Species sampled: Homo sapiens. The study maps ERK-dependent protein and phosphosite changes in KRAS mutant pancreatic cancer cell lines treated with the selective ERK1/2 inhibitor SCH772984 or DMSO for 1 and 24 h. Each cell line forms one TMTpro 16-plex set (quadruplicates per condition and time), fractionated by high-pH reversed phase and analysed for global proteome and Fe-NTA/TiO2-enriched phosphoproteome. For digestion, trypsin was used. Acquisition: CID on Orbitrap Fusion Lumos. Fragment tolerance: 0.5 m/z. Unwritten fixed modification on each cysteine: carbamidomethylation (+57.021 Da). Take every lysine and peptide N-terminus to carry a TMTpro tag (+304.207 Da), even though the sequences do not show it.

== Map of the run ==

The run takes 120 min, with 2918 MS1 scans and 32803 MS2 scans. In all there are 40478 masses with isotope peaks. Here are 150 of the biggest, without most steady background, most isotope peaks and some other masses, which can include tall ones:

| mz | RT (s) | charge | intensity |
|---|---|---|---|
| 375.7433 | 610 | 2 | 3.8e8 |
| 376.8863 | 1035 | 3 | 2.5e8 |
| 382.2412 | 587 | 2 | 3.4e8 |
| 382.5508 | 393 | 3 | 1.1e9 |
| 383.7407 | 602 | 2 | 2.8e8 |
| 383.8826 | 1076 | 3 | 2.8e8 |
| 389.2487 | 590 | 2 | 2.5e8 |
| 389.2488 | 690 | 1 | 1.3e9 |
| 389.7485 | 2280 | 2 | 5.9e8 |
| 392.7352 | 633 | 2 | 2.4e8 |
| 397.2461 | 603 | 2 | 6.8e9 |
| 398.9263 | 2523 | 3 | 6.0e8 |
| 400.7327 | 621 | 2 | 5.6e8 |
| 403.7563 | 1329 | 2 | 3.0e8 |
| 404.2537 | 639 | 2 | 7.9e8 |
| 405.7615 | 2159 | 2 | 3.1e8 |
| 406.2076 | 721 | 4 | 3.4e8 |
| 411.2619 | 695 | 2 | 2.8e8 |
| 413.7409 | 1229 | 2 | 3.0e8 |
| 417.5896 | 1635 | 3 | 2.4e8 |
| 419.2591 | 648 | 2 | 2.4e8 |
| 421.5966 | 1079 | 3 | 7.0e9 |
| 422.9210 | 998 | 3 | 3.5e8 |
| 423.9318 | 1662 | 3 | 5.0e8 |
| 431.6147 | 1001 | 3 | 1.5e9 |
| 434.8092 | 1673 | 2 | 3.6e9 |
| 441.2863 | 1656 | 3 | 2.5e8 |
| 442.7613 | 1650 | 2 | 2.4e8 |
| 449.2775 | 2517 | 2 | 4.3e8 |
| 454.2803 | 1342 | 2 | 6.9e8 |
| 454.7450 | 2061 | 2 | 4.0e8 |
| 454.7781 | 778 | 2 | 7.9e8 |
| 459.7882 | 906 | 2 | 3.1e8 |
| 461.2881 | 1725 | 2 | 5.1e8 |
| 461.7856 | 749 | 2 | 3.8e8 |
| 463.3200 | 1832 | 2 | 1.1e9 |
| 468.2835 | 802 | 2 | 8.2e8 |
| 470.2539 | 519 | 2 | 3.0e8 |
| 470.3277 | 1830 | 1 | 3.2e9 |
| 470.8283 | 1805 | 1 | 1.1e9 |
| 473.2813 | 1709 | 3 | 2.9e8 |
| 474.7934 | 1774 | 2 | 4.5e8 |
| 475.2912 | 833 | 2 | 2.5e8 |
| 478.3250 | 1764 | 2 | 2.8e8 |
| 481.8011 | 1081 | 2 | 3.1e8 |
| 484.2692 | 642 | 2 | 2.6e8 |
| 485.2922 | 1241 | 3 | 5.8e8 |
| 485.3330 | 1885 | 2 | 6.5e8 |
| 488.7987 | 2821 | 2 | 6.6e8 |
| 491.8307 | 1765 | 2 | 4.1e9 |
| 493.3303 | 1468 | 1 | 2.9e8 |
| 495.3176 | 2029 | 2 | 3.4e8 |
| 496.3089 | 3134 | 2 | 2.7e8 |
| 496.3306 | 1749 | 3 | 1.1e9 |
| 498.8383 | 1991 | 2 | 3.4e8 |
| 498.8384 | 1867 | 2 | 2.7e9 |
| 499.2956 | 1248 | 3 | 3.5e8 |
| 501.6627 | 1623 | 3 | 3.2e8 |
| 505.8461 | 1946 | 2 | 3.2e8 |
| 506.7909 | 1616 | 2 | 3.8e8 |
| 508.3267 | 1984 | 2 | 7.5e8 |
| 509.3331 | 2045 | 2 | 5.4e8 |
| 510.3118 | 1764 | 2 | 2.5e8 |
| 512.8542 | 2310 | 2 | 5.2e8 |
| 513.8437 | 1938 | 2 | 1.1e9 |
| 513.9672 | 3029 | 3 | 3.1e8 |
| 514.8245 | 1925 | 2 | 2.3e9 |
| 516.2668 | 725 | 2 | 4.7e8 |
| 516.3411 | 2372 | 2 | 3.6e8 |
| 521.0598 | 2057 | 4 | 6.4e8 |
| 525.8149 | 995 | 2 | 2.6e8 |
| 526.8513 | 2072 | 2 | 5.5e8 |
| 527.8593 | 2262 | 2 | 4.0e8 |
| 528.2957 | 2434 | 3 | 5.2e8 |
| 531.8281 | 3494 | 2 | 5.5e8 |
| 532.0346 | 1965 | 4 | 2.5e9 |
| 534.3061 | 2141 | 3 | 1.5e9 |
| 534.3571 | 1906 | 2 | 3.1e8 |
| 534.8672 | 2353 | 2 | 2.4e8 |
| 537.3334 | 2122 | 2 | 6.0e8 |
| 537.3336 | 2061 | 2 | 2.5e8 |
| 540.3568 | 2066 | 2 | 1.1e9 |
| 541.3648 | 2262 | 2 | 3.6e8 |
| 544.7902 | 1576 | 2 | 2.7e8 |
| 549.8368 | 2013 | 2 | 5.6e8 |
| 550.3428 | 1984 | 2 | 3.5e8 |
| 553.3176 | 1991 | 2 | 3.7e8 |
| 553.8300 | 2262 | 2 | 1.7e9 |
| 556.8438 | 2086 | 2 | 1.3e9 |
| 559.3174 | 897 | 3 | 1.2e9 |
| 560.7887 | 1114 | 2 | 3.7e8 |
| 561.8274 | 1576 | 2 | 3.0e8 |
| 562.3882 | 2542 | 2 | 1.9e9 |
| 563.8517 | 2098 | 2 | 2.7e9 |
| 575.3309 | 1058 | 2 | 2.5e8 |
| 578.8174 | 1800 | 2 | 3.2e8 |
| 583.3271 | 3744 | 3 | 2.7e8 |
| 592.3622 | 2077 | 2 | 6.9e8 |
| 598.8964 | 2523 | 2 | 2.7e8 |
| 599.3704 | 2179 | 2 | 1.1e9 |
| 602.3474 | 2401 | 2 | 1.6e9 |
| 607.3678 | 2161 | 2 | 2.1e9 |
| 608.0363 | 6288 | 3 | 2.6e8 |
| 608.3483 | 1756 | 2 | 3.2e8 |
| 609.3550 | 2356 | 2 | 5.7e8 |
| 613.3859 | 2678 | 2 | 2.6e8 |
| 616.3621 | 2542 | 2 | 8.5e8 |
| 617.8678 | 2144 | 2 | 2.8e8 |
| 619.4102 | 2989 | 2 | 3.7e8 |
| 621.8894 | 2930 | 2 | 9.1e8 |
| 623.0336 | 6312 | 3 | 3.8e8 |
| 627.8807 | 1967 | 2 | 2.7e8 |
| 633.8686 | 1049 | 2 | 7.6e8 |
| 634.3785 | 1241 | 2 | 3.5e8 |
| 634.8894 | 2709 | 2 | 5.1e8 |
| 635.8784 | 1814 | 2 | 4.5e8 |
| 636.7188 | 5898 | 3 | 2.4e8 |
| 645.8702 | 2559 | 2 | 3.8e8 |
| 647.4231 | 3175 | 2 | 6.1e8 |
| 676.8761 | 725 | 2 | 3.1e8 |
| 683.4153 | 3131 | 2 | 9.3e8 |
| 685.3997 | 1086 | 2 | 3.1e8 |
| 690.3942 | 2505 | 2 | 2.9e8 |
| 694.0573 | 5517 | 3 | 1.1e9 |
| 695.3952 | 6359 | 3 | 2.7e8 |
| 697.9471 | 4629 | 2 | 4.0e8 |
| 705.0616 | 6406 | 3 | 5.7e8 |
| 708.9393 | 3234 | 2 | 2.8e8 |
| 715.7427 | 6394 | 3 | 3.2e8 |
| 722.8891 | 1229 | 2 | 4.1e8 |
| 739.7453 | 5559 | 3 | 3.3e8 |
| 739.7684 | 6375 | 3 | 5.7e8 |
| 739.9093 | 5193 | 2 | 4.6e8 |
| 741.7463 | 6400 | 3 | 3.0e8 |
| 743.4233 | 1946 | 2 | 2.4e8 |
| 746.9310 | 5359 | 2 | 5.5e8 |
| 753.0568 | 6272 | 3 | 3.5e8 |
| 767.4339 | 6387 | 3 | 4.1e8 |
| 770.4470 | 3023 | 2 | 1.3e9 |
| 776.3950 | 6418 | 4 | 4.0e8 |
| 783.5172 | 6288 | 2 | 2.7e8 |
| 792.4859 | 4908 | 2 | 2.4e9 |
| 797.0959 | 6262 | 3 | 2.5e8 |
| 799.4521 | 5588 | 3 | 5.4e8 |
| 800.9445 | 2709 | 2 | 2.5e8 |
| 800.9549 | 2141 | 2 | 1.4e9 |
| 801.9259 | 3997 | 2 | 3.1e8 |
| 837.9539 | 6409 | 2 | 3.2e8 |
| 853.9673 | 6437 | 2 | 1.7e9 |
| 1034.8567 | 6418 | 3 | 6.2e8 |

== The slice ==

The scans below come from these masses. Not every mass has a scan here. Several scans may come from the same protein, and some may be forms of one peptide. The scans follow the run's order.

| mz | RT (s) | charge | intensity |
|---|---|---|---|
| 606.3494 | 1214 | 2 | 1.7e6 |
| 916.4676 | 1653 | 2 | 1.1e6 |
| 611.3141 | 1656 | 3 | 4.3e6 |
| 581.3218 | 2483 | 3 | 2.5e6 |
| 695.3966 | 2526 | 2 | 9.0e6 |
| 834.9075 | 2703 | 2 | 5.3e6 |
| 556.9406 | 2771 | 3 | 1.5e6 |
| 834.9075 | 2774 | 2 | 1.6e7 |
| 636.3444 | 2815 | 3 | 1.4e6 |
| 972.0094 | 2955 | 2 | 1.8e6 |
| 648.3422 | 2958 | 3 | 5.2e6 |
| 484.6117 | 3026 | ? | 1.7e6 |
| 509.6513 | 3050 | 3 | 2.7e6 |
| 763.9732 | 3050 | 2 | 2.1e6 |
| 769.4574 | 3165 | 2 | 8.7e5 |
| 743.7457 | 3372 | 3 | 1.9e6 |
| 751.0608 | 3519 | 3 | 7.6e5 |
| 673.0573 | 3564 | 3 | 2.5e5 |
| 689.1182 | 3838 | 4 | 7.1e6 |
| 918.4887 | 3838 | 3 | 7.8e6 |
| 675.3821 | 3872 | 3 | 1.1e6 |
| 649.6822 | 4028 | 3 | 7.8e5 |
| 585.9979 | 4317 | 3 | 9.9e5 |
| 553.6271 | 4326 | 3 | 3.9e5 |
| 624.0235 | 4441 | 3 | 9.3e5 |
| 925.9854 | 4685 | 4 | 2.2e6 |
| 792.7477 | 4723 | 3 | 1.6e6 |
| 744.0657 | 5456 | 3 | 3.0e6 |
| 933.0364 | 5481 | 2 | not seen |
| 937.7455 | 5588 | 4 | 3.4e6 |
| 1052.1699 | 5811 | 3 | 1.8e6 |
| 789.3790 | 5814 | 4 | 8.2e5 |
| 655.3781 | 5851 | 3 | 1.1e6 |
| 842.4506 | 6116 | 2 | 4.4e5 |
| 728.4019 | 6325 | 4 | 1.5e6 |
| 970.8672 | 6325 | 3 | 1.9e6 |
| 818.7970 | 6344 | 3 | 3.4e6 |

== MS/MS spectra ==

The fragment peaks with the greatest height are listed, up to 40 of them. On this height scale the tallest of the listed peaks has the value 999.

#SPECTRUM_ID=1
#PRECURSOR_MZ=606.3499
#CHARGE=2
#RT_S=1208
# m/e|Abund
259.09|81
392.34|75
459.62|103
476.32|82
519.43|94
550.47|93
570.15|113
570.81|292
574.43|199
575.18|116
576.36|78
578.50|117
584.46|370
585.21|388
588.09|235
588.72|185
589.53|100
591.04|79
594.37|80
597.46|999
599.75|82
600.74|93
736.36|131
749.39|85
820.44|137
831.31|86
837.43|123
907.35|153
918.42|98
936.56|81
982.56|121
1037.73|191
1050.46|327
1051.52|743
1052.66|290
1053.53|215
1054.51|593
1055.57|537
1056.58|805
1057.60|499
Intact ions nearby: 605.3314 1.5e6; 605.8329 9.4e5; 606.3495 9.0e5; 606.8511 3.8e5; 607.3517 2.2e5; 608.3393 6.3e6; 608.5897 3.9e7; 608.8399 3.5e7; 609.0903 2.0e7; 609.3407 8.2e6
First choice: SASSVTVTR
Certainty: 0.99
Source protein: Prelamin-A/C (LMNA, P02545)
Interpreted peaks: 476.32 -> y4; 575.18 -> y5 +V; 749.39 -> y7 +SS; 820.44 -> y8 +A; 392.34 -> b1 +S; 736.36 -> b5; 837.43 -> b6 +T; 936.56 -> b7 +V; 259.09 -> y2-NH3; 918.42 -> b7-H2O; 597.46 -> precursor-H2O++

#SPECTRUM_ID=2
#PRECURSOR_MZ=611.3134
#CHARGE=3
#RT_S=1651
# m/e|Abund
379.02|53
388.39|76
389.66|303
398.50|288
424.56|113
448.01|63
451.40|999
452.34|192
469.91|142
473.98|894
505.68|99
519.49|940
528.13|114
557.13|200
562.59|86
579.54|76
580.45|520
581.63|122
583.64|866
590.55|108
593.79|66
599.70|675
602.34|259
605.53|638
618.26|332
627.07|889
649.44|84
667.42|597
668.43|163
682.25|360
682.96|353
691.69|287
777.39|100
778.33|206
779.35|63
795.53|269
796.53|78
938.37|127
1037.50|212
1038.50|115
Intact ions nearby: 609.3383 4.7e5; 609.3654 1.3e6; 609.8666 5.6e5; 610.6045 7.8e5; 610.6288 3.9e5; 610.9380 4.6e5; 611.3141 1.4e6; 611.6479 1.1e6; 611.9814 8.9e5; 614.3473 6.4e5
First choice: NQACCVQSEK
Certainty: 0.99
Source protein: GDH/6PGL endoplasmic bifunctional protein (H6PD, O95479)
Interpreted peaks: 451.40 -> y1 +K; 580.45 -> y2 +E; 667.42 -> y3 +S; 795.53 -> y4 +Q; 398.50 -> y4++; 448.01 -> y5++ +V; 528.13 -> y6++ +C; 618.26 -> b3 +NQA; 778.33 -> b4 +C; 938.37 -> b5 +C; 469.91 -> b5++; 1037.50 -> b6 +V; 583.64 -> b7++ +Q; 627.07 -> b8++ +S; 691.69 -> b9++ +E; 649.44 -> y3-H2O; 777.39 -> y4-H2O; 682.25 -> b9-H2O++; 519.49 -> b6++ or a2; 605.53 -> precursor-H2O+++; 452.34 -> y1 isotope; 581.63 -> y2 isotope; 668.43 -> y3 isotope; 779.35 -> b4 isotope; 796.53 -> y4 isotope; 1038.50 -> b6 isotope

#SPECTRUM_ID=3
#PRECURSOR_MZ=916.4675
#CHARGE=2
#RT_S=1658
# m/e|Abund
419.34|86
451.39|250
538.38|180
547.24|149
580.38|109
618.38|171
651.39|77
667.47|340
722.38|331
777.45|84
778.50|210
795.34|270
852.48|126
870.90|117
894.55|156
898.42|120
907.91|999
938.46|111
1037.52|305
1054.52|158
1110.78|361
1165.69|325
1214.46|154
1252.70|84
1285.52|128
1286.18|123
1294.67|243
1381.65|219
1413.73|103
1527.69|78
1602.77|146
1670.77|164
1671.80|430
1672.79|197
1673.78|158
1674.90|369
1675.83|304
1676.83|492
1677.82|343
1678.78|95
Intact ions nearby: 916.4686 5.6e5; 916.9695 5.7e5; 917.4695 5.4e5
Same neutral mass as scan 2, in a different charge state and at about the same time. The peaks in common include scan 2's b3, b4, b5, b6, y1, y2, y3 and y4.
First choice: NQACCVQSEK
Certainty: 0.99
Source protein: GDH/6PGL endoplasmic bifunctional protein (H6PD, O95479)
Interpreted peaks: 451.39 -> y1 +K; 580.38 -> y2 +E; 667.47 -> y3 +S; 795.34 -> y4 +Q; 894.55 -> y5 +V; 1054.52 -> y6 +C; 1214.46 -> y7 +C; 1285.52 -> y8 +A; 1413.73 -> y9 +Q; 419.34 -> b1 +N; 547.24 -> b2 +Q; 618.38 -> b3 +A; 778.50 -> b4 +C; 938.46 -> b5 +C; 1037.52 -> b6 +V; 1165.69 -> b7 +Q; 1252.70 -> b8 +S; 1381.65 -> b9 +E; 777.45 -> y4-H2O; 907.91 -> precursor-H2O++

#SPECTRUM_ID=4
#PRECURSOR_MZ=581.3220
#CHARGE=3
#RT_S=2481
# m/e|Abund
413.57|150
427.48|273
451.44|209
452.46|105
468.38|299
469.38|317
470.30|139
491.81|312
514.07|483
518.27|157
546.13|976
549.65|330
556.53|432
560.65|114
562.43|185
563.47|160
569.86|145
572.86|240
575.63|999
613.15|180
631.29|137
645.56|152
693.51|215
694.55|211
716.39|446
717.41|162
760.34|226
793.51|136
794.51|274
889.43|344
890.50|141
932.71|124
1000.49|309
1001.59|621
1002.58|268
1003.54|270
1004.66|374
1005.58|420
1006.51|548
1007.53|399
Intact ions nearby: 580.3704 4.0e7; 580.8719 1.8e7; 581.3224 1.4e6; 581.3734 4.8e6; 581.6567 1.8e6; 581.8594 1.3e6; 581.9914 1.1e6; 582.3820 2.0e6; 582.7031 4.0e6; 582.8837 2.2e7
First choice: LVGAAHEELQQSR
Certainty: 0.99
Source protein: Prelamin-A/C (LMNA, P02545)
Interpreted peaks: 518.27 -> y4; 631.29 -> y5 +L; 760.34 -> y6 +E; 889.43 -> y7 +E; 514.07 -> y8++ +H; 549.65 -> y9++ +A; 645.56 -> b4; 716.39 -> b5 +A; 427.48 -> b6++ +H; 491.81 -> b7++ +E; 556.53 -> b8++ +E; 613.15 -> b9++ or y11++; 575.63 -> precursor-H2O+++; 717.41 -> b5 isotope; 890.50 -> y7 isotope

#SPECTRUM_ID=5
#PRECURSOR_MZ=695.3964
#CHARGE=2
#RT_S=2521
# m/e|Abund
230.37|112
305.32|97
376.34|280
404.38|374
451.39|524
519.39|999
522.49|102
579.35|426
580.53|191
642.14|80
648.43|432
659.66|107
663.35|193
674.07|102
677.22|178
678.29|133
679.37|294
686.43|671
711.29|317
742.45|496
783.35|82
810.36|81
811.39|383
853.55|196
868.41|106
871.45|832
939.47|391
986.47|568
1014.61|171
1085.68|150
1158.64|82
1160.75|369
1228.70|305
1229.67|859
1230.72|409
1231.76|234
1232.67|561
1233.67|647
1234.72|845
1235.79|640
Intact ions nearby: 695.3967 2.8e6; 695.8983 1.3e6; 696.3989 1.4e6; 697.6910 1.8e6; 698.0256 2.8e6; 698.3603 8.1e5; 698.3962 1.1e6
First choice: VDEYGAK
Certainty: 0.99
Source protein: General transcription and DNA repair factor IIH helicase/translocase subunit XPB (ERCC3, P19447)
Interpreted peaks: 451.39 -> y1 +K; 522.49 -> y2 +A; 579.35 -> y3 +G; 742.45 -> y4 +Y; 871.45 -> y5 +E; 986.47 -> y6 +D; 404.38 -> b1 +V; 519.39 -> b2 +D; 648.43 -> b3 +E; 811.39 -> b4 +Y; 868.41 -> b5 +G; 939.47 -> b6 +A; 853.55 -> y5-H2O; 376.34 -> a1; 686.43 -> precursor-H2O++; 580.53 -> y3 isotope

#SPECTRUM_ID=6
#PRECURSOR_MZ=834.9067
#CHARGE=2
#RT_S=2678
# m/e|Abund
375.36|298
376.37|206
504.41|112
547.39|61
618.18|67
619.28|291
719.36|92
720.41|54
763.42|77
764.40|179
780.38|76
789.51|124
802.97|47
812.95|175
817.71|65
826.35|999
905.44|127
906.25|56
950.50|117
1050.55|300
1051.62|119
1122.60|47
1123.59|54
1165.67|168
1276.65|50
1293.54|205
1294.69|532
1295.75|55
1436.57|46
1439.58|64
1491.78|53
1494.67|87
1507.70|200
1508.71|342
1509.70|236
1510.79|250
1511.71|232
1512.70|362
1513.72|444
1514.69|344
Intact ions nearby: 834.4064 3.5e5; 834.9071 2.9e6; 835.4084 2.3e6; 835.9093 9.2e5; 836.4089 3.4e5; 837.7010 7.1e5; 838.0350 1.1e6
First choice: AQNTWGCGN(deam)SLR
Certainty: 0.99
Source protein: Prelamin-A/C (LMNA, P02545)
Interpreted peaks: 375.36 -> y3 +SLR; 547.39 -> y5 +GN(deam); 764.40 -> y7 +GC; 950.50 -> y8 +W; 1165.67 -> y10 +NT; 1293.54 -> y11 +Q; 504.41 -> b2 +AQ; 719.36 -> b4 +NT; 905.44 -> b5 +W; 1122.60 -> b7 +GC; 1294.69 -> b9 +GN(deam); 1494.67 -> b11 +SL; 826.35 -> precursor-H2O++; 720.41 -> b4 isotope; 906.25 -> b5 isotope; 1295.75 -> b9 isotope

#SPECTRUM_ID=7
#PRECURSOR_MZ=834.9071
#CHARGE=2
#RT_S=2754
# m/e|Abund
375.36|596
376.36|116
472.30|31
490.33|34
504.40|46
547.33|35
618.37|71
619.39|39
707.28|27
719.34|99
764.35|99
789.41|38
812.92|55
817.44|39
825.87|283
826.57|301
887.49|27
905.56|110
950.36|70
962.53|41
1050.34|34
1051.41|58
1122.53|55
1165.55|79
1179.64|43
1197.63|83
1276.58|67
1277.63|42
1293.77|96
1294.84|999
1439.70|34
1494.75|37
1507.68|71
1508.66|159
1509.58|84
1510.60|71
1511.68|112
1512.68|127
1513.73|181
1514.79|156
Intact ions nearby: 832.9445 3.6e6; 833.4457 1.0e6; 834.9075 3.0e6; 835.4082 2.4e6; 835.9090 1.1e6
Same precursor as scan 6. The peaks in common include scan 6's b9, b11, y3, y5, y7, y8, y10 and y11.
First choice: AQNTWGCGN(deam)SLR
Certainty: 0.99
Source protein: Prelamin-A/C (LMNA, P02545)
Interpreted peaks: 375.36 -> y3 +SLR; 490.33 -> y4 +N(deam); 547.33 -> y5 +G; 707.28 -> y6 +C; 764.35 -> y7 +G; 950.36 -> y8 +W; 1051.41 -> y9 +T; 1165.55 -> y10 +N; 1293.77 -> y11 +Q; 504.40 -> b2 +AQ; 618.37 -> b3 +N; 719.34 -> b4 +T; 905.56 -> b5 +W; 962.53 -> b6 +G; 1122.53 -> b7 +C; 1179.64 -> b8 +G; 1294.84 -> b9 +N(deam); 1494.75 -> b11 +SL; 472.30 -> y4-H2O; 887.49 -> b5-H2O; 825.87 -> precursor-H2O++

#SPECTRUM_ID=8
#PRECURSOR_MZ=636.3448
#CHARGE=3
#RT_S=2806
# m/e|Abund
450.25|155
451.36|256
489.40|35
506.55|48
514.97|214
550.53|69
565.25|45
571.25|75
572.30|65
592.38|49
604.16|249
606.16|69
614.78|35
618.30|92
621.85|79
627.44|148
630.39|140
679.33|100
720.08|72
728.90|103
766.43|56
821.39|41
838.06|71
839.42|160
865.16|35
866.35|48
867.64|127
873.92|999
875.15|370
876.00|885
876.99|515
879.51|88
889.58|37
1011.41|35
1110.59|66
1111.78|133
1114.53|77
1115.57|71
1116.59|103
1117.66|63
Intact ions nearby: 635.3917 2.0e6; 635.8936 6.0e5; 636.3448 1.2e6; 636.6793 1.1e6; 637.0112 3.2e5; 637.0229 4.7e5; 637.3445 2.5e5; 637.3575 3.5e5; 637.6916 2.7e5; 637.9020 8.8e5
First choice: YCRDEIESVK
Certainty: 0.99
Source protein: Integrin beta-3 (ITGB3, P05106)
Interpreted peaks: 451.36 -> y1 +K; 550.53 -> y2 +V; 879.51 -> y5 +IES; 450.25 -> b4++; 514.97 -> b5++ +E; 571.25 -> b6++ +I; 679.33 -> b8++ +ES; 728.90 -> b9++ +V; 1011.41 -> b5-NH3; 630.39 -> precursor-H2O+++

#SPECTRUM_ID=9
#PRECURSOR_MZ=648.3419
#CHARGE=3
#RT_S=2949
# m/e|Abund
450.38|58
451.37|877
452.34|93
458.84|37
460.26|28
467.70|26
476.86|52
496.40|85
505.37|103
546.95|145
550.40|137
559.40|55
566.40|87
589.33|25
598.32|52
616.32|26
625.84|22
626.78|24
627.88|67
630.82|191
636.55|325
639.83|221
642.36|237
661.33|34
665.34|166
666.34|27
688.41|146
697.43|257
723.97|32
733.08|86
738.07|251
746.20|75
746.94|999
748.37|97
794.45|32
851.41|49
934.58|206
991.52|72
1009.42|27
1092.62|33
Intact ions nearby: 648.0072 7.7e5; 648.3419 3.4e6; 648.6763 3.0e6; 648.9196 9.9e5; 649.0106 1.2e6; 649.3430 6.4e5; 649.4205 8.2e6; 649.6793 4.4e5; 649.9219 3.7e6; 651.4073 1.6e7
First choice: NQNSWGTGEDVK
Certainty: 0.99
Source protein: Lamin-B1 (LMNB1, P20700)
Interpreted peaks: 451.37 -> y1 +K; 550.40 -> y2 +V; 665.34 -> y3 +D; 794.45 -> y4 +E; 851.41 -> y5 +G; 476.86 -> y6++ +T; 1009.42 -> y7 +G; 505.37 -> y7++; 598.32 -> y8++ +W; 661.33 -> b3 +NQN; 748.37 -> b4 +S; 934.58 -> b5 +W; 991.52 -> b6 +G; 1092.62 -> b7 +T; 546.95 -> b7++; 639.83 -> b9++ +GE; 697.43 -> b10++ +D; 746.94 -> b11++ +V; 589.33 -> y8-H2O++; 566.40 -> b8-H2O++; 630.82 -> b9-H2O++; 688.41 -> b10-H2O++; 738.07 -> b11-H2O++; 496.40 -> b6++ or y7-H2O++; 452.34 -> y1 isotope; 666.34 -> y3 isotope

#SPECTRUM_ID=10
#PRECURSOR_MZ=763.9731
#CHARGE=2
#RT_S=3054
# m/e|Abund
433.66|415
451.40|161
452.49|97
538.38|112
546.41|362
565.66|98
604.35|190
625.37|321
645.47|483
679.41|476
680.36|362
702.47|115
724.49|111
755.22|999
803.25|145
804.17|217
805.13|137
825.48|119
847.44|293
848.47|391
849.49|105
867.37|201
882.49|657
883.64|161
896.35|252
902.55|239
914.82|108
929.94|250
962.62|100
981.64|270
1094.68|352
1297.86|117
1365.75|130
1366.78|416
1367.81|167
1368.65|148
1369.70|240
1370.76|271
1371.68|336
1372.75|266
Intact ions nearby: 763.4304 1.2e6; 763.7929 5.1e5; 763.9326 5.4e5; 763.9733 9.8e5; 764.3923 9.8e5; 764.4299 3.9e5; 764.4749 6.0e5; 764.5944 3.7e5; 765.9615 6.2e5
First choice: QLVGTVSSK
Certainty: 0.99
Source protein: Nucleolar MIF4G domain-containing protein 1 (NOM1, Q5C9Z4)
Interpreted peaks: 451.40 -> y1 +K; 538.38 -> y2 +S; 625.37 -> y3 +S; 724.49 -> y4 +V; 825.48 -> y5 +T; 882.49 -> y6 +G; 981.64 -> y7 +V; 1094.68 -> y8 +L; 546.41 -> b2 +QL; 645.47 -> b3 +V; 702.47 -> b4 +G; 902.55 -> b6 +TV; 755.22 -> precursor-H2O++; 883.64 -> y6 isotope

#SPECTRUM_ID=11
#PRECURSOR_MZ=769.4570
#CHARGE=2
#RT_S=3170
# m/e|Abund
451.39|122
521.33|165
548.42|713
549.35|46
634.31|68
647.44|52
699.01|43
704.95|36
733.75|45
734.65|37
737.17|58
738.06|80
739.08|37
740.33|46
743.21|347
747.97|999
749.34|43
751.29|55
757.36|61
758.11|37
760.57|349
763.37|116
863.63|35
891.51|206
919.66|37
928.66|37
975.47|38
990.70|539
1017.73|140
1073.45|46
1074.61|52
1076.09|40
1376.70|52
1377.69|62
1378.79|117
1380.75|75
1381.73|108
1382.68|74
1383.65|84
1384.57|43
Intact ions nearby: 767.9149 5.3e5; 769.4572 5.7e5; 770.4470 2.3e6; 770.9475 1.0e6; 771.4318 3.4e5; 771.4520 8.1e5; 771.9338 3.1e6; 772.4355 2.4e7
First choice: TDLEQVPK
Certainty: 0.99
Source protein: Vacuolar protein sorting-associated protein 54 (VPS54, Q9P1Q0)
Interpreted peaks: 451.39 -> y1 +K; 548.42 -> y2 +P; 647.44 -> y3 +V; 1017.73 -> y6 +LEQ; 521.33 -> b2 +TD; 634.31 -> b3 +L; 763.37 -> b4 +E; 891.51 -> b5 +Q; 990.70 -> b6 +V; 760.57 -> precursor-H2O++; 549.35 -> y2 isotope

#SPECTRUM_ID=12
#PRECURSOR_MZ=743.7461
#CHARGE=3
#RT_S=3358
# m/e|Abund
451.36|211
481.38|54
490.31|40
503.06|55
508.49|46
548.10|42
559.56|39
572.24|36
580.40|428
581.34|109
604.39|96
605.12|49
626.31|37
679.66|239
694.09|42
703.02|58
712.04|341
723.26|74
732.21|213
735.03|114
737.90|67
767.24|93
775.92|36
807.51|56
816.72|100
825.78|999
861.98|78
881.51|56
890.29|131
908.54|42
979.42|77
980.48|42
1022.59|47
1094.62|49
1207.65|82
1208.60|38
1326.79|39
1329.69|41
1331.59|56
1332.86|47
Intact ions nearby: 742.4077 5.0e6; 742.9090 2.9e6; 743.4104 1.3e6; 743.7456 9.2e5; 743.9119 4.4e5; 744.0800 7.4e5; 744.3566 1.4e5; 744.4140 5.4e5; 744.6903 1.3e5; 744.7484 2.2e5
First choice: SQASTTVDINTQVEK
Certainty: 0.99
Source protein: Mediator of DNA damage checkpoint protein 1 (MDC1, Q14676)
Interpreted peaks: 451.36 -> y1 +K; 580.40 -> y2 +E; 679.66 -> y3 +V; 807.51 -> y4 +Q; 908.54 -> y5 +T; 1022.59 -> y6 +N; 490.31 -> b7++; 1094.62 -> b8 +D; 1207.65 -> b9 +I; 604.39 -> b9++; 712.04 -> b11++ +NT; 775.92 -> b12++ +Q; 825.78 -> b13++ +V; 890.29 -> b14++ +E; 481.38 -> b7-H2O++; 703.02 -> b11-H2O++; 816.72 -> b13-H2O++; 581.34 -> y2 isotope; 1208.60 -> b9 isotope

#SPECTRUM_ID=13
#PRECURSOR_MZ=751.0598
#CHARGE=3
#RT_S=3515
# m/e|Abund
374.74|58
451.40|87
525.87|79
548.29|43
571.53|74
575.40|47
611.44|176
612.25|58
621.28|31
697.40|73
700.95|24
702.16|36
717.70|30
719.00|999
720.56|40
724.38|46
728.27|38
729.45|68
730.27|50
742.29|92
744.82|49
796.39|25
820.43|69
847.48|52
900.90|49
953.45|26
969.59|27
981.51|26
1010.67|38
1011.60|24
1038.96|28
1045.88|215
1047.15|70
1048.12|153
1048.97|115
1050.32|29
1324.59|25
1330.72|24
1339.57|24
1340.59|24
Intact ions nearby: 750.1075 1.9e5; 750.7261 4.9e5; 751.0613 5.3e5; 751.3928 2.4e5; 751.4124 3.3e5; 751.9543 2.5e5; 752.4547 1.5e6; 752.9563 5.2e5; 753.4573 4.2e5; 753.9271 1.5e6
First choice: YQSLGQCVYVHCK with an M+1 precursor
Certainty: 0.99
Source protein: Phosphatidylglycerophosphatase and protein-tyrosine phosphatase 1 (PTPMT1, Q8WUK0)
Interpreted peaks: 451.40 -> y1 +K; 611.44 -> y2 +C; 374.74 -> y3++ +H; 847.48 -> y4 +V; 1010.67 -> y5 +Y; 728.27 -> y9++; 796.39 -> b4; 981.51 -> b6 +GQ; 571.53 -> b7++ +C; 820.43 -> b11++; 719.00 -> y9-H2O++; 612.25 -> y2 isotope; 1011.60 -> y5 isotope

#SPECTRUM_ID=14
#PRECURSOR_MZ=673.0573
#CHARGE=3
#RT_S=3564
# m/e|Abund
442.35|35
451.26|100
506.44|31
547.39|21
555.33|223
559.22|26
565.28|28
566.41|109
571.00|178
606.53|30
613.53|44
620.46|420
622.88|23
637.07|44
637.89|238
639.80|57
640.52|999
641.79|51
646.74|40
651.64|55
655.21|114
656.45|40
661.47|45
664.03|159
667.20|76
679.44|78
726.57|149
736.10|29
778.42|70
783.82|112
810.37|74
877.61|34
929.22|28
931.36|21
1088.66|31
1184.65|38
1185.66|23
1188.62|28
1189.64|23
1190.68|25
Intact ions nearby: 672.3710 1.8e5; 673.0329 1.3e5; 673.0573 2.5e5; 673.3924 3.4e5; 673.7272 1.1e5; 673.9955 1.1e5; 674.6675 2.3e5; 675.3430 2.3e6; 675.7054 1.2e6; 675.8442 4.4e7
First choice: LSITGTEQFERK
Certainty: 0.90
Source protein: SMC5-SMC6 complex localization factor protein 2 (SLF2, Q8IX21)
Interpreted peaks: 451.26 -> y1 +K; 442.35 -> y4++ +FER; 506.44 -> y5++ +Q; 571.00 -> y6++ +E; 877.61 -> b6; 783.82 -> b11++; 667.20 -> precursor-H2O+++

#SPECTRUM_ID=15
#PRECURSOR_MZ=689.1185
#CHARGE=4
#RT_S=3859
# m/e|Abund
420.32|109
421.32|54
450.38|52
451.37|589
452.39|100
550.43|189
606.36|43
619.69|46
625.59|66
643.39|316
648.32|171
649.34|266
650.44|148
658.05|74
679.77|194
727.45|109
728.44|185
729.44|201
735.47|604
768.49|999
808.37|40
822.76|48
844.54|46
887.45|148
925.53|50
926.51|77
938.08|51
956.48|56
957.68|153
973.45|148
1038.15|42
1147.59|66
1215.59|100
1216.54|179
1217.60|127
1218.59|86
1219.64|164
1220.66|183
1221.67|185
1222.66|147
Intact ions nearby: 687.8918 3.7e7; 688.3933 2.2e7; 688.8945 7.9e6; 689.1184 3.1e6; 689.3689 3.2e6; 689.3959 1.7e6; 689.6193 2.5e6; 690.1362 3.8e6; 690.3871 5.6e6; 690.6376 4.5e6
First choice: KM(ox)EDSVGCLETAEEVK
Certainty: 0.99
Source protein: Myosin-9 (MYH9, P35579)
Interpreted peaks: 451.37 -> y1 +K; 550.43 -> y2 +V; 808.37 -> y4 +EE; 1215.59 -> b5; 658.05 -> b6++ +V; 887.45 -> b10++; 938.08 -> b11++ +T; 973.45 -> b12++ +A; 1038.15 -> b13++ +E; 926.51 -> y14-H2O++; 452.39 -> y1 isotope

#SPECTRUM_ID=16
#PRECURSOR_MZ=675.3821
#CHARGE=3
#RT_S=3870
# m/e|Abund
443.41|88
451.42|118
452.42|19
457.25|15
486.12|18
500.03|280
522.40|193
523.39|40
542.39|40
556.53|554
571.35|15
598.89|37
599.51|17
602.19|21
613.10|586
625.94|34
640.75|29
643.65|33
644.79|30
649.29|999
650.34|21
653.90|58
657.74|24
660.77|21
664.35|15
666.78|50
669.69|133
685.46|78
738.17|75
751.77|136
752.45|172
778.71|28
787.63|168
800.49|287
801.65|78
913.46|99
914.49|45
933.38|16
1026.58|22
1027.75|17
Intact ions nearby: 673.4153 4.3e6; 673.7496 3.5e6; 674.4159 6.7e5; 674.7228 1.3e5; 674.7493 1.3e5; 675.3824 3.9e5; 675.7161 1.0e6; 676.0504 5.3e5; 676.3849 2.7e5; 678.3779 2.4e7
First choice: AEHDQLLLN(deam)YAK
Certainty: 0.98
Source protein: Lamin-B1 (LMNB1, P20700)
Interpreted peaks: 451.42 -> y1 +K; 522.40 -> y2 +A; 685.46 -> y3 +Y; 800.49 -> y4 +N(deam); 913.46 -> y5 +L; 1026.58 -> y6 +L; 443.41 -> b5++; 500.03 -> b6++ +L; 556.53 -> b7++ +L; 613.10 -> b8++ +L; 787.63 -> b11++ +N(deam)YA; 669.69 -> precursor-H2O+++; 452.42 -> y1 isotope; 523.39 -> y2 isotope; 801.65 -> y4 isotope; 914.49 -> y5 isotope; 1027.75 -> y6 isotope

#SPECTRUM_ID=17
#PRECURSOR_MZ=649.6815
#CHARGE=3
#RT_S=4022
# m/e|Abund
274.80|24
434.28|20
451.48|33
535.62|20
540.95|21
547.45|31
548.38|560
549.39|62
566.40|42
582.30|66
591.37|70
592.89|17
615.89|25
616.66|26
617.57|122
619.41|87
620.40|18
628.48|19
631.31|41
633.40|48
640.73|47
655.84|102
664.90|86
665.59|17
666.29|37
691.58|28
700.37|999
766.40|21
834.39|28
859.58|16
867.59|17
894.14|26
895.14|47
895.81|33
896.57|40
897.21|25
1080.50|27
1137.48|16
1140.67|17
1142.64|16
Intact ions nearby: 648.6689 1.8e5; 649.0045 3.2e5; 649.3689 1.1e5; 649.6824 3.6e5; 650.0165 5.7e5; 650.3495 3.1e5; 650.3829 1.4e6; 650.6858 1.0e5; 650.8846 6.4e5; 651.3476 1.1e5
First choice: TCPSCGITFAPK
Certainty: 0.99
Source protein: Adenylate cyclase type 9 (ADCY9, O60503)
Interpreted peaks: 548.38 -> y2 +PK; 274.80 -> y2++; 619.41 -> y3 +A; 766.40 -> y4 +F; 566.40 -> b2 +TC; 1080.50 -> b7; 540.95 -> b7++; 664.90 -> b9++ +TF; 700.37 -> b10++ +A; 582.30 -> b8-H2O++; 655.84 -> b9-H2O++; 549.39 -> y2 isotope; 620.40 -> y3 isotope

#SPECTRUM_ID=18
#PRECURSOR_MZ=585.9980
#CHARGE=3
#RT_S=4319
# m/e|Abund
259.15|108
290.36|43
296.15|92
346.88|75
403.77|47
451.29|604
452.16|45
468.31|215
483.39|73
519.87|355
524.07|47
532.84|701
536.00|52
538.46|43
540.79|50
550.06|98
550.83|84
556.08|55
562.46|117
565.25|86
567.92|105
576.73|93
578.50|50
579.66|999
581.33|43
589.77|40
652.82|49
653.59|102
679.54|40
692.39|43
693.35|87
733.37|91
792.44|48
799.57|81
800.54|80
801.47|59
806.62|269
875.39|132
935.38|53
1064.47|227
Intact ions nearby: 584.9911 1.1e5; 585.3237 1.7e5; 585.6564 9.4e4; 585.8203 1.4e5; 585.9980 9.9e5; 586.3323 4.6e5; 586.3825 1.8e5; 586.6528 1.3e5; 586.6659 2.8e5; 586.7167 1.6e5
First choice: QEMIEELQK
Certainty: 0.99
Source protein: General transcription and DNA repair factor IIH helicase/translocase subunit XPB (ERCC3, P19447)
Interpreted peaks: 451.29 -> y1 +K; 579.66 -> y2 +Q; 290.36 -> y2++; 692.39 -> y3 +L; 346.88 -> y3++; 562.46 -> b2 +QE; 693.35 -> b3 +M; 806.62 -> b4 +I; 403.77 -> b4++; 935.38 -> b5 +E; 468.31 -> b5++; 1064.47 -> b6 +E; 653.59 -> b8++ or y8-H2O++; 452.16 -> y1 isotope

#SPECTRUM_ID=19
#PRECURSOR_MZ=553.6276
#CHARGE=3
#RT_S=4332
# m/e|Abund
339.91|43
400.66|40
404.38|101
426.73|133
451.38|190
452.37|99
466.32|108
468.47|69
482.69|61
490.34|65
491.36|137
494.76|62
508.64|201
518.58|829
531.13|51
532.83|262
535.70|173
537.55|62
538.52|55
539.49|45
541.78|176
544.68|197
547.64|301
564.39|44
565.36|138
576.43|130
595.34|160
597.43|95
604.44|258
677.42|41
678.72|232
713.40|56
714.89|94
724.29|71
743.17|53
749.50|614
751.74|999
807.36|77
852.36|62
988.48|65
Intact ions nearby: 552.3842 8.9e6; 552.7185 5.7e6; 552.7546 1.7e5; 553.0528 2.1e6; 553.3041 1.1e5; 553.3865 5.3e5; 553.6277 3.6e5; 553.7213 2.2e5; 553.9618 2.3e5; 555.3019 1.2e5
First choice: FILEQEEYQR
Certainty: 0.99
Source protein: Myosin-9 (MYH9, P35579) (or a close relative)
Interpreted peaks: 466.32 -> y3 +YQR; 595.34 -> y4 +E; 724.29 -> y5 +E; 852.36 -> y6 +Q; 426.73 -> y6++; 491.36 -> y7++ +E; 604.44 -> y9++ +IL; 565.36 -> b2 +FI; 807.36 -> b4 +LE; 404.38 -> b4++; 468.47 -> b5++ +Q; 532.83 -> b6++ +E; 597.43 -> b7++ +E; 743.17 -> b9++ +YQ; 537.55 -> a2; 678.72 -> b8++ or b3

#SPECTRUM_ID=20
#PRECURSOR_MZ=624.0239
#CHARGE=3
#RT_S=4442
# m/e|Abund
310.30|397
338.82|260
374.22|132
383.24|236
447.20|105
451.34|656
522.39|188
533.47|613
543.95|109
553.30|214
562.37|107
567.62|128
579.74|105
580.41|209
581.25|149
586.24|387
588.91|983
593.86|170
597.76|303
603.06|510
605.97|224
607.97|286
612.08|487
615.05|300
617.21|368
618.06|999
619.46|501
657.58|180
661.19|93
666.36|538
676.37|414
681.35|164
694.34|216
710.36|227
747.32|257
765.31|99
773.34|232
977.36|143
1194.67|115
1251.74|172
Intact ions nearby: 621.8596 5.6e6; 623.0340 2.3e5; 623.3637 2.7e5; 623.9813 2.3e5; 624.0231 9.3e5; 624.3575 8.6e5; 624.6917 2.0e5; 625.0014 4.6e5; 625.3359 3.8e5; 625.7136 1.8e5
First choice: FTLPGSGTEGPAK
Certainty: 0.99
Source protein: Protein rogdi homolog (ROGDI, Q9GZN7)
Interpreted peaks: 451.34 -> y1 +K; 522.39 -> y2 +A; 619.46 -> y3 +P; 310.30 -> y3++; 676.37 -> y4 +G; 338.82 -> y4++; 603.06 -> y10++; 553.30 -> b2 +FT; 666.36 -> b3 +L; 533.47 -> b8++; 1194.67 -> b9 +E; 597.76 -> b9++; 1251.74 -> b10 +G; 593.86 -> y10-H2O++; 588.91 -> b9-H2O++; 710.36 -> b12++ or y12++; 618.06 -> precursor-H2O+++

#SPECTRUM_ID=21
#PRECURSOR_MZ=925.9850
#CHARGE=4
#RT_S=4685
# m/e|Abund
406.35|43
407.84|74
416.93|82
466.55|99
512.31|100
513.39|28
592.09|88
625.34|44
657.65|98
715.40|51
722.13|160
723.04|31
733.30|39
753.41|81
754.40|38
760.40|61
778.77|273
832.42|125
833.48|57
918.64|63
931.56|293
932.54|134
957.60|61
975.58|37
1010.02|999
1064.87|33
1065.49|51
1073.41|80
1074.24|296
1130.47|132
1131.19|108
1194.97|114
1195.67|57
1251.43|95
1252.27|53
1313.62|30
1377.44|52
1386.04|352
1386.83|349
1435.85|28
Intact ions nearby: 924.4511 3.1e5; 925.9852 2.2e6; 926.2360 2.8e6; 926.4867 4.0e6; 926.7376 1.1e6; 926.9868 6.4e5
First choice: TPETVVPTALELQPSTSTDRPVTSEPTSQATR
Certainty: 0.90
Source protein: Mediator of DNA damage checkpoint protein 1 (MDC1, Q14676)
Interpreted peaks: 760.40 -> y7; 1073.41 -> y20++; 1130.47 -> y21++ +L; 1194.97 -> y22++ +E; 1251.43 -> y23++ +L; 1386.04 -> y26++ +PTA; 406.35 -> b1 +T; 733.30 -> b4 +PET; 832.42 -> b5 +V; 416.93 -> b5++; 931.56 -> b6 +V; 466.55 -> b6++; 1313.62 -> b10; 657.65 -> b10++; 722.13 -> b11++ +E; 778.77 -> b12++ +L; 833.48 -> b5 isotope; 932.54 -> b6 isotope

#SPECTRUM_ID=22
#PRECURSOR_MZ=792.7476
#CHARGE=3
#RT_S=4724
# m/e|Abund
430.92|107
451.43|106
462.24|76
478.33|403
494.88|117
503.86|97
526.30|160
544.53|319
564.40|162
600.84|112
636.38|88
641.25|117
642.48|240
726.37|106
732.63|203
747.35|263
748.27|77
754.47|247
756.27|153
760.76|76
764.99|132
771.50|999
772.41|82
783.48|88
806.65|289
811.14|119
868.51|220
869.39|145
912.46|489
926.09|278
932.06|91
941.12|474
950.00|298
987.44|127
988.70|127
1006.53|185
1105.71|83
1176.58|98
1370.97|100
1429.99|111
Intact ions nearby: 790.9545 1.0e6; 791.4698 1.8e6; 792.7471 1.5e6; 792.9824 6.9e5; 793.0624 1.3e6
First choice: ALNQEQVIAVHIDN(deam)GFM(ox)R
Certainty: 0.90
Source protein: GMP synthase [glutamine-hydrolyzing] (GMPS, P49915)
Interpreted peaks: 526.30 -> y4; 641.25 -> y5 +N(deam); 756.27 -> y6 +D; 1006.53 -> y8 +HI; 503.86 -> y8++; 1105.71 -> y9 +V; 1176.58 -> y10 +A; 988.70 -> b6; 1370.97 -> b10; 754.47 -> b11++ +H; 811.14 -> b12++ +I; 868.51 -> b13++ +D; 926.09 -> b14++ +N(deam); 430.92 -> y11+++ or b5++; 544.53 -> b7++ or y9-H2O++; 636.38 -> b9++ or y11-H2O++

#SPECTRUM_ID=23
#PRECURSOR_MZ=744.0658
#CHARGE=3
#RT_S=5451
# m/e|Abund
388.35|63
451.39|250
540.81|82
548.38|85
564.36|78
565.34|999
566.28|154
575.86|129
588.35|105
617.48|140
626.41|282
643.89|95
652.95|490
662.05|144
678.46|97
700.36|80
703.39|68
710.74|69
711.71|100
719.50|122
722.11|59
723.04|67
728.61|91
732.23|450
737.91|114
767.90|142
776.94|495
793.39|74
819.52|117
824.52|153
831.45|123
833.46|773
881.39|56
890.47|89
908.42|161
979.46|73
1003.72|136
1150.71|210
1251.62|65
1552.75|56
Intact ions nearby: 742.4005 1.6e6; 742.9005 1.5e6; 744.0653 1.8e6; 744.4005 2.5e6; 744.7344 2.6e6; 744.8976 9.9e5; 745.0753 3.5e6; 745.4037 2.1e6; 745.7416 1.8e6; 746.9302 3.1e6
First choice: GLLDQN(deam)GFTADDINK
Certainty: 0.95
Source protein: Heat shock 70 kDa protein 14 (HSPA14, Q0VDF9)
Interpreted peaks: 451.39 -> y1 +K; 565.34 -> y2 +N; 678.46 -> y3 +I; 793.39 -> y4 +D; 908.42 -> y5 +D; 979.46 -> y6 +A; 540.81 -> y7++ +T; 700.36 -> y10++ +N(deam)GF; 588.35 -> b3 +GLL; 703.39 -> b4 +D; 831.45 -> b5 +Q; 1003.72 -> b7 +N(deam)G; 1150.71 -> b8 +F; 575.86 -> b8++; 1251.62 -> b9 +T; 626.41 -> b9++; 662.05 -> b10++ +A; 719.50 -> b11++ +D; 1552.75 -> b12 +D; 776.94 -> b12++; 833.46 -> b13++ +I; 548.38 -> y2-NH3; 617.48 -> b9-H2O++; 652.95 -> b10-H2O++; 767.90 -> b12-H2O++; 824.52 -> b13-H2O++; 881.39 -> b14-H2O++; 890.47 -> b14++ or y5-H2O; 566.28 -> y2 isotope

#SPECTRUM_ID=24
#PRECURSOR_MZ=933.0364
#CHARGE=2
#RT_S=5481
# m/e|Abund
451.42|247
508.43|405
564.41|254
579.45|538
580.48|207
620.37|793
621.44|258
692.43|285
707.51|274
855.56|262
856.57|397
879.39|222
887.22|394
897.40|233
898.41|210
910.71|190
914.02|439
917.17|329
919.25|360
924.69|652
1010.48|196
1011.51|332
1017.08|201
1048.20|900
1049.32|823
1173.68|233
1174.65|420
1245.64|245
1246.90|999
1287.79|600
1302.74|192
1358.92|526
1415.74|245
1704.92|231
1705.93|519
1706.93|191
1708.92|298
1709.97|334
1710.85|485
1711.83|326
First choice: SLDGGYLYIAGK
Certainty: 0.99
Source protein: Serotransferrin (TF, Q29443, Bos taurus), a common contaminant
Interpreted peaks: 451.42 -> y1 +K; 508.43 -> y2 +G; 579.45 -> y3 +A; 692.43 -> y4 +I; 855.56 -> y5 +Y; 1245.64 -> y9; 620.37 -> b3 +SLD; 897.40 -> b6 +GGY; 1010.48 -> b7 +L; 1173.68 -> b8 +Y; 879.39 -> b6-H2O; 580.48 -> y3 isotope; 621.44 -> b3 isotope

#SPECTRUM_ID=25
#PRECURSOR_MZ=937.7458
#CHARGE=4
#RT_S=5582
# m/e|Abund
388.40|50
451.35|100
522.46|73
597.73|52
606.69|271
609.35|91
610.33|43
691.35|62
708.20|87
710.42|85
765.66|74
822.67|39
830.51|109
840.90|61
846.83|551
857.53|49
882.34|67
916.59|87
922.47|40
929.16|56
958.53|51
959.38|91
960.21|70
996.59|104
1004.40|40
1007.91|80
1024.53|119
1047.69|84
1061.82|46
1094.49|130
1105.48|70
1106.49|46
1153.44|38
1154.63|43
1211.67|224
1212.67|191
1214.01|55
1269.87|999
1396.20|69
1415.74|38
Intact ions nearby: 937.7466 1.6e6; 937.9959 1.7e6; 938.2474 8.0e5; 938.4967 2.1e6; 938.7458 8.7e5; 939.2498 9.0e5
First choice: AEWPSETPVLCQQCGGKPGVTFTSAK
Certainty: 0.90
Source protein: (E3-independent) E2 ubiquitin-conjugating enzyme (UBE2O, Q9C0C9)
Interpreted peaks: 451.35 -> y1 +K; 522.46 -> y2 +A; 609.35 -> y3 +S; 710.42 -> y4 +T; 857.53 -> y5 +F; 958.53 -> y6 +T; 1211.67 -> y9 +PGV; 606.69 -> y9++; 822.67 -> y10++ +K; 959.38 -> y13++ +CGG; 691.35 -> b3 +AEW; 1004.40 -> b6 +PSE; 1105.48 -> b7 +T; 1024.53 -> b15++; 1396.20 -> b20++; 610.33 -> y3 isotope; 1106.49 -> b7 isotope; 1212.67 -> y9 isotope

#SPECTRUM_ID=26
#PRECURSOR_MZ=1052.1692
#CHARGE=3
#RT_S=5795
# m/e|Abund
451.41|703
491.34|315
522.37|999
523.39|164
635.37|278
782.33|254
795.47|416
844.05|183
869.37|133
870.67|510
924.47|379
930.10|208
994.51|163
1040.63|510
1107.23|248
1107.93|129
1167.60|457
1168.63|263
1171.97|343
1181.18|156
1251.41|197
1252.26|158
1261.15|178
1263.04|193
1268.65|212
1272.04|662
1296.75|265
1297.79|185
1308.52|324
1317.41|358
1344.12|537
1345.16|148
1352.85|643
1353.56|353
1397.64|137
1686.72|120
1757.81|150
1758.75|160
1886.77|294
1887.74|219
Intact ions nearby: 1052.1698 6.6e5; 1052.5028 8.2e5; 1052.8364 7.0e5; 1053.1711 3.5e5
First choice: WSGFSGGAIECETAENTEECIAK
Certainty: 0.99
Source protein: Serotransferrin (TF, Q29443, Bos taurus), a common contaminant
Interpreted peaks: 451.41 -> y1 +K; 522.37 -> y2 +A; 795.47 -> y4 +CI; 924.47 -> y5 +E; 1268.65 -> y8 +NTE; 1397.64 -> y9 +E; 930.10 -> y13++; 994.51 -> y14++ +E; 491.34 -> b1 +W; 782.33 -> b4 +SGF; 869.37 -> b5 +S; 1167.60 -> b9; 1296.75 -> b10 +E; 1686.72 -> b13 +CET; 844.05 -> b13++; 1757.81 -> b14 +A; 1886.77 -> b15 +E; 1317.41 -> b21++; 1352.85 -> b22++ +A; 870.67 -> b14-H2O++; 1107.23 -> b18-H2O++; 635.37 -> b3 or y3; 523.39 -> y2 isotope; 1168.63 -> b9 isotope; 1297.79 -> b10 isotope; 1758.75 -> b14 isotope; 1887.74 -> b15 isotope

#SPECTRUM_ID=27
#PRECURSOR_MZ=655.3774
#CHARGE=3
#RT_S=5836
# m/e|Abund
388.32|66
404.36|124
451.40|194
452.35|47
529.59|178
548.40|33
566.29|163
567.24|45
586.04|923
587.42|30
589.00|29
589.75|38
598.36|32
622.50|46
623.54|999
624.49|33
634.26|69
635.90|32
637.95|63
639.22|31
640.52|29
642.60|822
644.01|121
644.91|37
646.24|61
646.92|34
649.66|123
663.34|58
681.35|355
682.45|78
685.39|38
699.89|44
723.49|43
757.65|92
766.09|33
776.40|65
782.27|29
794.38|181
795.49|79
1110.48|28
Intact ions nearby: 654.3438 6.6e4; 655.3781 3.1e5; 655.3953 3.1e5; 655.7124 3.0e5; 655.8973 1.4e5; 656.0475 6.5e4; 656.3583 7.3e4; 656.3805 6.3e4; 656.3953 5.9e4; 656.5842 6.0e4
First choice: VPAIEENLLDDK
Certainty: 0.99
Source protein: CREB-regulated transcription coactivator 2 (CRTC2, Q53ET0)
Interpreted peaks: 451.40 -> y1 +K; 566.29 -> y2 +D; 681.35 -> y3 +D; 794.38 -> y4 +L; 640.52 -> y8++; 404.36 -> b1 +V; 685.39 -> b4 +PAI; 529.59 -> b7++ +EEN; 586.04 -> b8++ +L; 642.60 -> b9++ +L; 699.89 -> b10++ +D; 757.65 -> b11++ +D; 548.40 -> y2-H2O; 663.34 -> y3-H2O; 776.40 -> y4-H2O; 649.66 -> precursor-H2O+++; 452.35 -> y1 isotope; 567.24 -> y2 isotope; 682.45 -> y3 isotope; 795.49 -> y4 isotope

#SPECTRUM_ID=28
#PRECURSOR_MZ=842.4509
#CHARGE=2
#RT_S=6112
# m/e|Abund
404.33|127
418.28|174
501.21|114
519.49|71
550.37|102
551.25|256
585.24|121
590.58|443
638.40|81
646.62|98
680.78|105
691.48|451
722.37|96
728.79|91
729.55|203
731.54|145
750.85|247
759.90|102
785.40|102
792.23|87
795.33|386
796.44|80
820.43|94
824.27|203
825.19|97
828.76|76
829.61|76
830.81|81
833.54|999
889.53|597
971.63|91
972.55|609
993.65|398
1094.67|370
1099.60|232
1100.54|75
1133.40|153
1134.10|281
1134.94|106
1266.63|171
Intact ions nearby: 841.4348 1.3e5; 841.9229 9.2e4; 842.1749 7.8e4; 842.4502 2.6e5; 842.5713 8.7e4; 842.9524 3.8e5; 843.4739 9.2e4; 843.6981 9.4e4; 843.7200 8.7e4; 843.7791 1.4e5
First choice: LTATPTPLGGM(ox)TGF
Certainty: 0.90
Source protein: Splicing factor 3B subunit 1 (SF3B1, O75533)
Interpreted peaks: 585.24 -> y6; 795.33 -> y8 +PL; 993.65 -> y10 +PT; 1094.67 -> y11 +T; 1266.63 -> y13 +TA; 418.28 -> b1 +L; 519.49 -> b2 +T; 590.58 -> b3 +A; 691.48 -> b4 +T; 889.53 -> b6 +PT; 1099.60 -> b8 +PL; 833.54 -> precursor-H2O++; 796.44 -> y8 isotope; 1100.54 -> b8 isotope

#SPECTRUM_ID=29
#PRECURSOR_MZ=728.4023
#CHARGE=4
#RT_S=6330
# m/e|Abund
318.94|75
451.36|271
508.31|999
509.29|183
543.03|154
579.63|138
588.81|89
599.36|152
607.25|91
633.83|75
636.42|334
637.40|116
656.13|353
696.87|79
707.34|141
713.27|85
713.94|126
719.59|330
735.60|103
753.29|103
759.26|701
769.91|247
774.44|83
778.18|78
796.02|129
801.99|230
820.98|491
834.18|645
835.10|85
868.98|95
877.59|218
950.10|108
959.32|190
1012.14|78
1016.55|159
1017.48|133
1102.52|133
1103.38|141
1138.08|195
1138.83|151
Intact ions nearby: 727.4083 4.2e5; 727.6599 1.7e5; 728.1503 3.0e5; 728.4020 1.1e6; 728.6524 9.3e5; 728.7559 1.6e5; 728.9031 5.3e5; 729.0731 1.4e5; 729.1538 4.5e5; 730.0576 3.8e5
First choice: IYPHGLVLLDLQSYDGDAQGK
Certainty: 0.99
Source protein: Spermine synthase (SMS, P52788)
Interpreted peaks: 451.36 -> y1 +K; 508.31 -> y2 +G; 636.42 -> y3 +Q; 318.94 -> y3++; 707.34 -> y4 +A; 543.03 -> b7++; 599.36 -> b8++ +L; 656.13 -> b9++ +L; 713.27 -> b10++ +D; 769.91 -> b11++ +L; 834.18 -> b12++ +Q; 877.59 -> b13++ +S; 959.32 -> b14++ +Y; 1016.55 -> b15++ +D; 1102.52 -> b17++ +GD; 1138.08 -> b18++ +A; 950.10 -> b14-H2O++; 509.29 -> y2 isotope; 637.40 -> y3 isotope

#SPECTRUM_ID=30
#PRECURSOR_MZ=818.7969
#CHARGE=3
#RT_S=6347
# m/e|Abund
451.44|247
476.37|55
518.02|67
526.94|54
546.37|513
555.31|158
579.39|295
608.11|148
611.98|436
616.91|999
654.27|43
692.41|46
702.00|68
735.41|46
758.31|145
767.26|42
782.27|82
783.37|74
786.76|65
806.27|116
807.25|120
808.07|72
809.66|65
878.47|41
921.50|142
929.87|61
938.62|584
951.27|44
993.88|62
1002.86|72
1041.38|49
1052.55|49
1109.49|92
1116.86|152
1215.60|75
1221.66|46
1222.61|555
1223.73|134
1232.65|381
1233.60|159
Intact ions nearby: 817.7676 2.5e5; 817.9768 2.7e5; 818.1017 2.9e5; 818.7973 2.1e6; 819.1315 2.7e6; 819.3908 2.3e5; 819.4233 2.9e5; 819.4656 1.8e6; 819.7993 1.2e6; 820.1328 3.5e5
First choice: LSTVDMTGIPTLDNLQK
Certainty: 0.99
Source protein: Phosphatidylglycerophosphatase and protein-tyrosine phosphatase 1 (PTPMT1, Q8WUK0)
Interpreted peaks: 451.44 -> y1 +K; 579.39 -> y2 +Q; 692.41 -> y3 +L; 806.27 -> y4 +N; 921.50 -> y5 +D; 1232.65 -> y8 +PTL; 616.91 -> y8++; 1052.55 -> b7; 1109.49 -> b8 +G; 555.31 -> b8++; 1222.61 -> b9 +I; 611.98 -> b9++; 938.62 -> b15++; 1215.60 -> y8-NH3; 546.37 -> b8-H2O++; 758.31 -> b12-H2O++; 1223.73 -> b9 isotope; 1233.60 -> y8 isotope

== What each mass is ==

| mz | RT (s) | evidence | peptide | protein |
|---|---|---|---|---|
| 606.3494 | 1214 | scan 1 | SASSVTVTR | LMNA |
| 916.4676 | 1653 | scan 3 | NQACCVQSEK | H6PD |
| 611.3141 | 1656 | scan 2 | NQACCVQSEK | H6PD |
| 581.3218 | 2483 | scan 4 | LVGAAHEELQQSR | LMNA |
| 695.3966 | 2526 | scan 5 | VDEYGAK | ERCC3 |
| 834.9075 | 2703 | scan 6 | AQNTWGCGN(deam)SLR | LMNA |
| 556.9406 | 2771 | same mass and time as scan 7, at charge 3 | AQNTWGCGN(deam)SLR | LMNA |
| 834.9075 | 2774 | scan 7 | AQNTWGCGN(deam)SLR | LMNA |
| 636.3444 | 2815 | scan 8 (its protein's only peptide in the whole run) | YCRDEIESVK | ITGB3 (rests on one peptide) |
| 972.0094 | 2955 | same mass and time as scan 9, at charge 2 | NQNSWGTGEDVK | LMNB1 |
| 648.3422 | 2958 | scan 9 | NQNSWGTGEDVK | LMNB1 |
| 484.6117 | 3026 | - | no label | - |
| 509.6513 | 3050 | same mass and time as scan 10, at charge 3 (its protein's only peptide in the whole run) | QLVGTVSSK | NOM1 (rests on one peptide) |
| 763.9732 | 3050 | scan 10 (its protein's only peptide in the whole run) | QLVGTVSSK | NOM1 (rests on one peptide) |
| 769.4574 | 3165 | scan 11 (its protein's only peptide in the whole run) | TDLEQVPK | VPS54 (rests on one peptide) |
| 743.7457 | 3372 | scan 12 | SQASTTVDINTQVEK | MDC1 |
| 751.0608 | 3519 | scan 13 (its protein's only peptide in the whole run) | YQSLGQCVYVHCK with an M+1 precursor | PTPMT1 (rests on one peptide) |
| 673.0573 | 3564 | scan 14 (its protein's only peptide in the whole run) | LSITGTEQFERK | SLF2 (rests on one peptide) |
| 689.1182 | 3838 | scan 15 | KM(ox)EDSVGCLETAEEVK | MYH9 |
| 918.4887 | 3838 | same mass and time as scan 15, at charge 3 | KM(ox)EDSVGCLETAEEVK | MYH9 |
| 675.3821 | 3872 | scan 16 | AEHDQLLLN(deam)YAK | LMNB1 |
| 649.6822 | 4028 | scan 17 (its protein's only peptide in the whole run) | TCPSCGITFAPK | ADCY9 (rests on one peptide) |
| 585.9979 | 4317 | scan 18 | QEMIEELQK | ERCC3 |
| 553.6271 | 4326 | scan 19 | FILEQEEYQR | MYH9 (or a close relative) |
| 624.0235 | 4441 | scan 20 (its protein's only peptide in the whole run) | FTLPGSGTEGPAK | ROGDI (rests on one peptide) |
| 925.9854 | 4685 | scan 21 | TPETVVPTALELQPSTSTDRPVTSEPTSQATR | MDC1 |
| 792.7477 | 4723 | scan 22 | ALNQEQVIAVHIDN(deam)GFM(ox)R | GMPS |
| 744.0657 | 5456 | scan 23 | GLLDQN(deam)GFTADDINK | HSPA14 |
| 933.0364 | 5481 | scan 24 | SLDGGYLYIAGK | TF of Bos taurus, a contaminant |
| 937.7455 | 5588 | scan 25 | AEWPSETPVLCQQCGGKPGVTFTSAK | UBE2O |
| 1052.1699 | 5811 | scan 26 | WSGFSGGAIECETAENTEECIAK | TF of Bos taurus, a contaminant |
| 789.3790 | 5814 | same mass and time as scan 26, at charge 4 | WSGFSGGAIECETAENTEECIAK | TF of Bos taurus, a contaminant |
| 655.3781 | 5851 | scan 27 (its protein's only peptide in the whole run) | VPAIEENLLDDK | CRTC2 (rests on one peptide) |
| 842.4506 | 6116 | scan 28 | LTATPTPLGGM(ox)TGF | SF3B1 |
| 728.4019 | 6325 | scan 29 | IYPHGLVLLDLQSYDGDAQGK | SMS |
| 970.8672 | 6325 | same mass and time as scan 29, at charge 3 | IYPHGLVLLDLQSYDGDAQGK | SMS |
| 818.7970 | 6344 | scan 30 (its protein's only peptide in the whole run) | LSTVDMTGIPTLDNLQK | PTPMT1 (rests on one peptide) |

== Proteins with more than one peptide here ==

- Scans 1, 4, 6 and 7: 3 peptides of Prelamin-A/C (LMNA, P02545). These scans cover residues 284-296, 516-527 and 616-624 of its 664 residues.
- Scans 5 and 18: 2 peptides of General transcription and DNA repair factor IIH helicase/translocase subunit XPB (ERCC3, P19447). These scans cover residues 53-59 and 274-282 of its 782 residues.
- Scans 9 and 16: 2 peptides of Lamin-B1 (LMNB1, P20700). These scans cover residues 112-123 and 517-528 of its 586 residues.
- Scans 12 and 21: 2 peptides of Mediator of DNA damage checkpoint protein 1 (MDC1, Q14676). These scans cover residues 513-527 and 1198-1229 of its 2089 residues.
- Scans 13 and 30: 2 peptides of Phosphatidylglycerophosphatase and protein-tyrosine phosphatase 1 (PTPMT1, Q8WUK0). These scans cover residues 97-113 and 121-133 of its 201 residues.
- Scans 15 and 19: 2 peptides of Myosin-9 (MYH9, P35579). These scans cover residues 485-494 and 1372-1387 of its 1960 residues. 1 of the peptides could also come from a close relative.
- Scans 24 and 26: 2 peptides of Serotransferrin (TF, Q29443, Bos taurus), a common contaminant. These scans cover residues 380-402 and 412-423 of its 704 residues.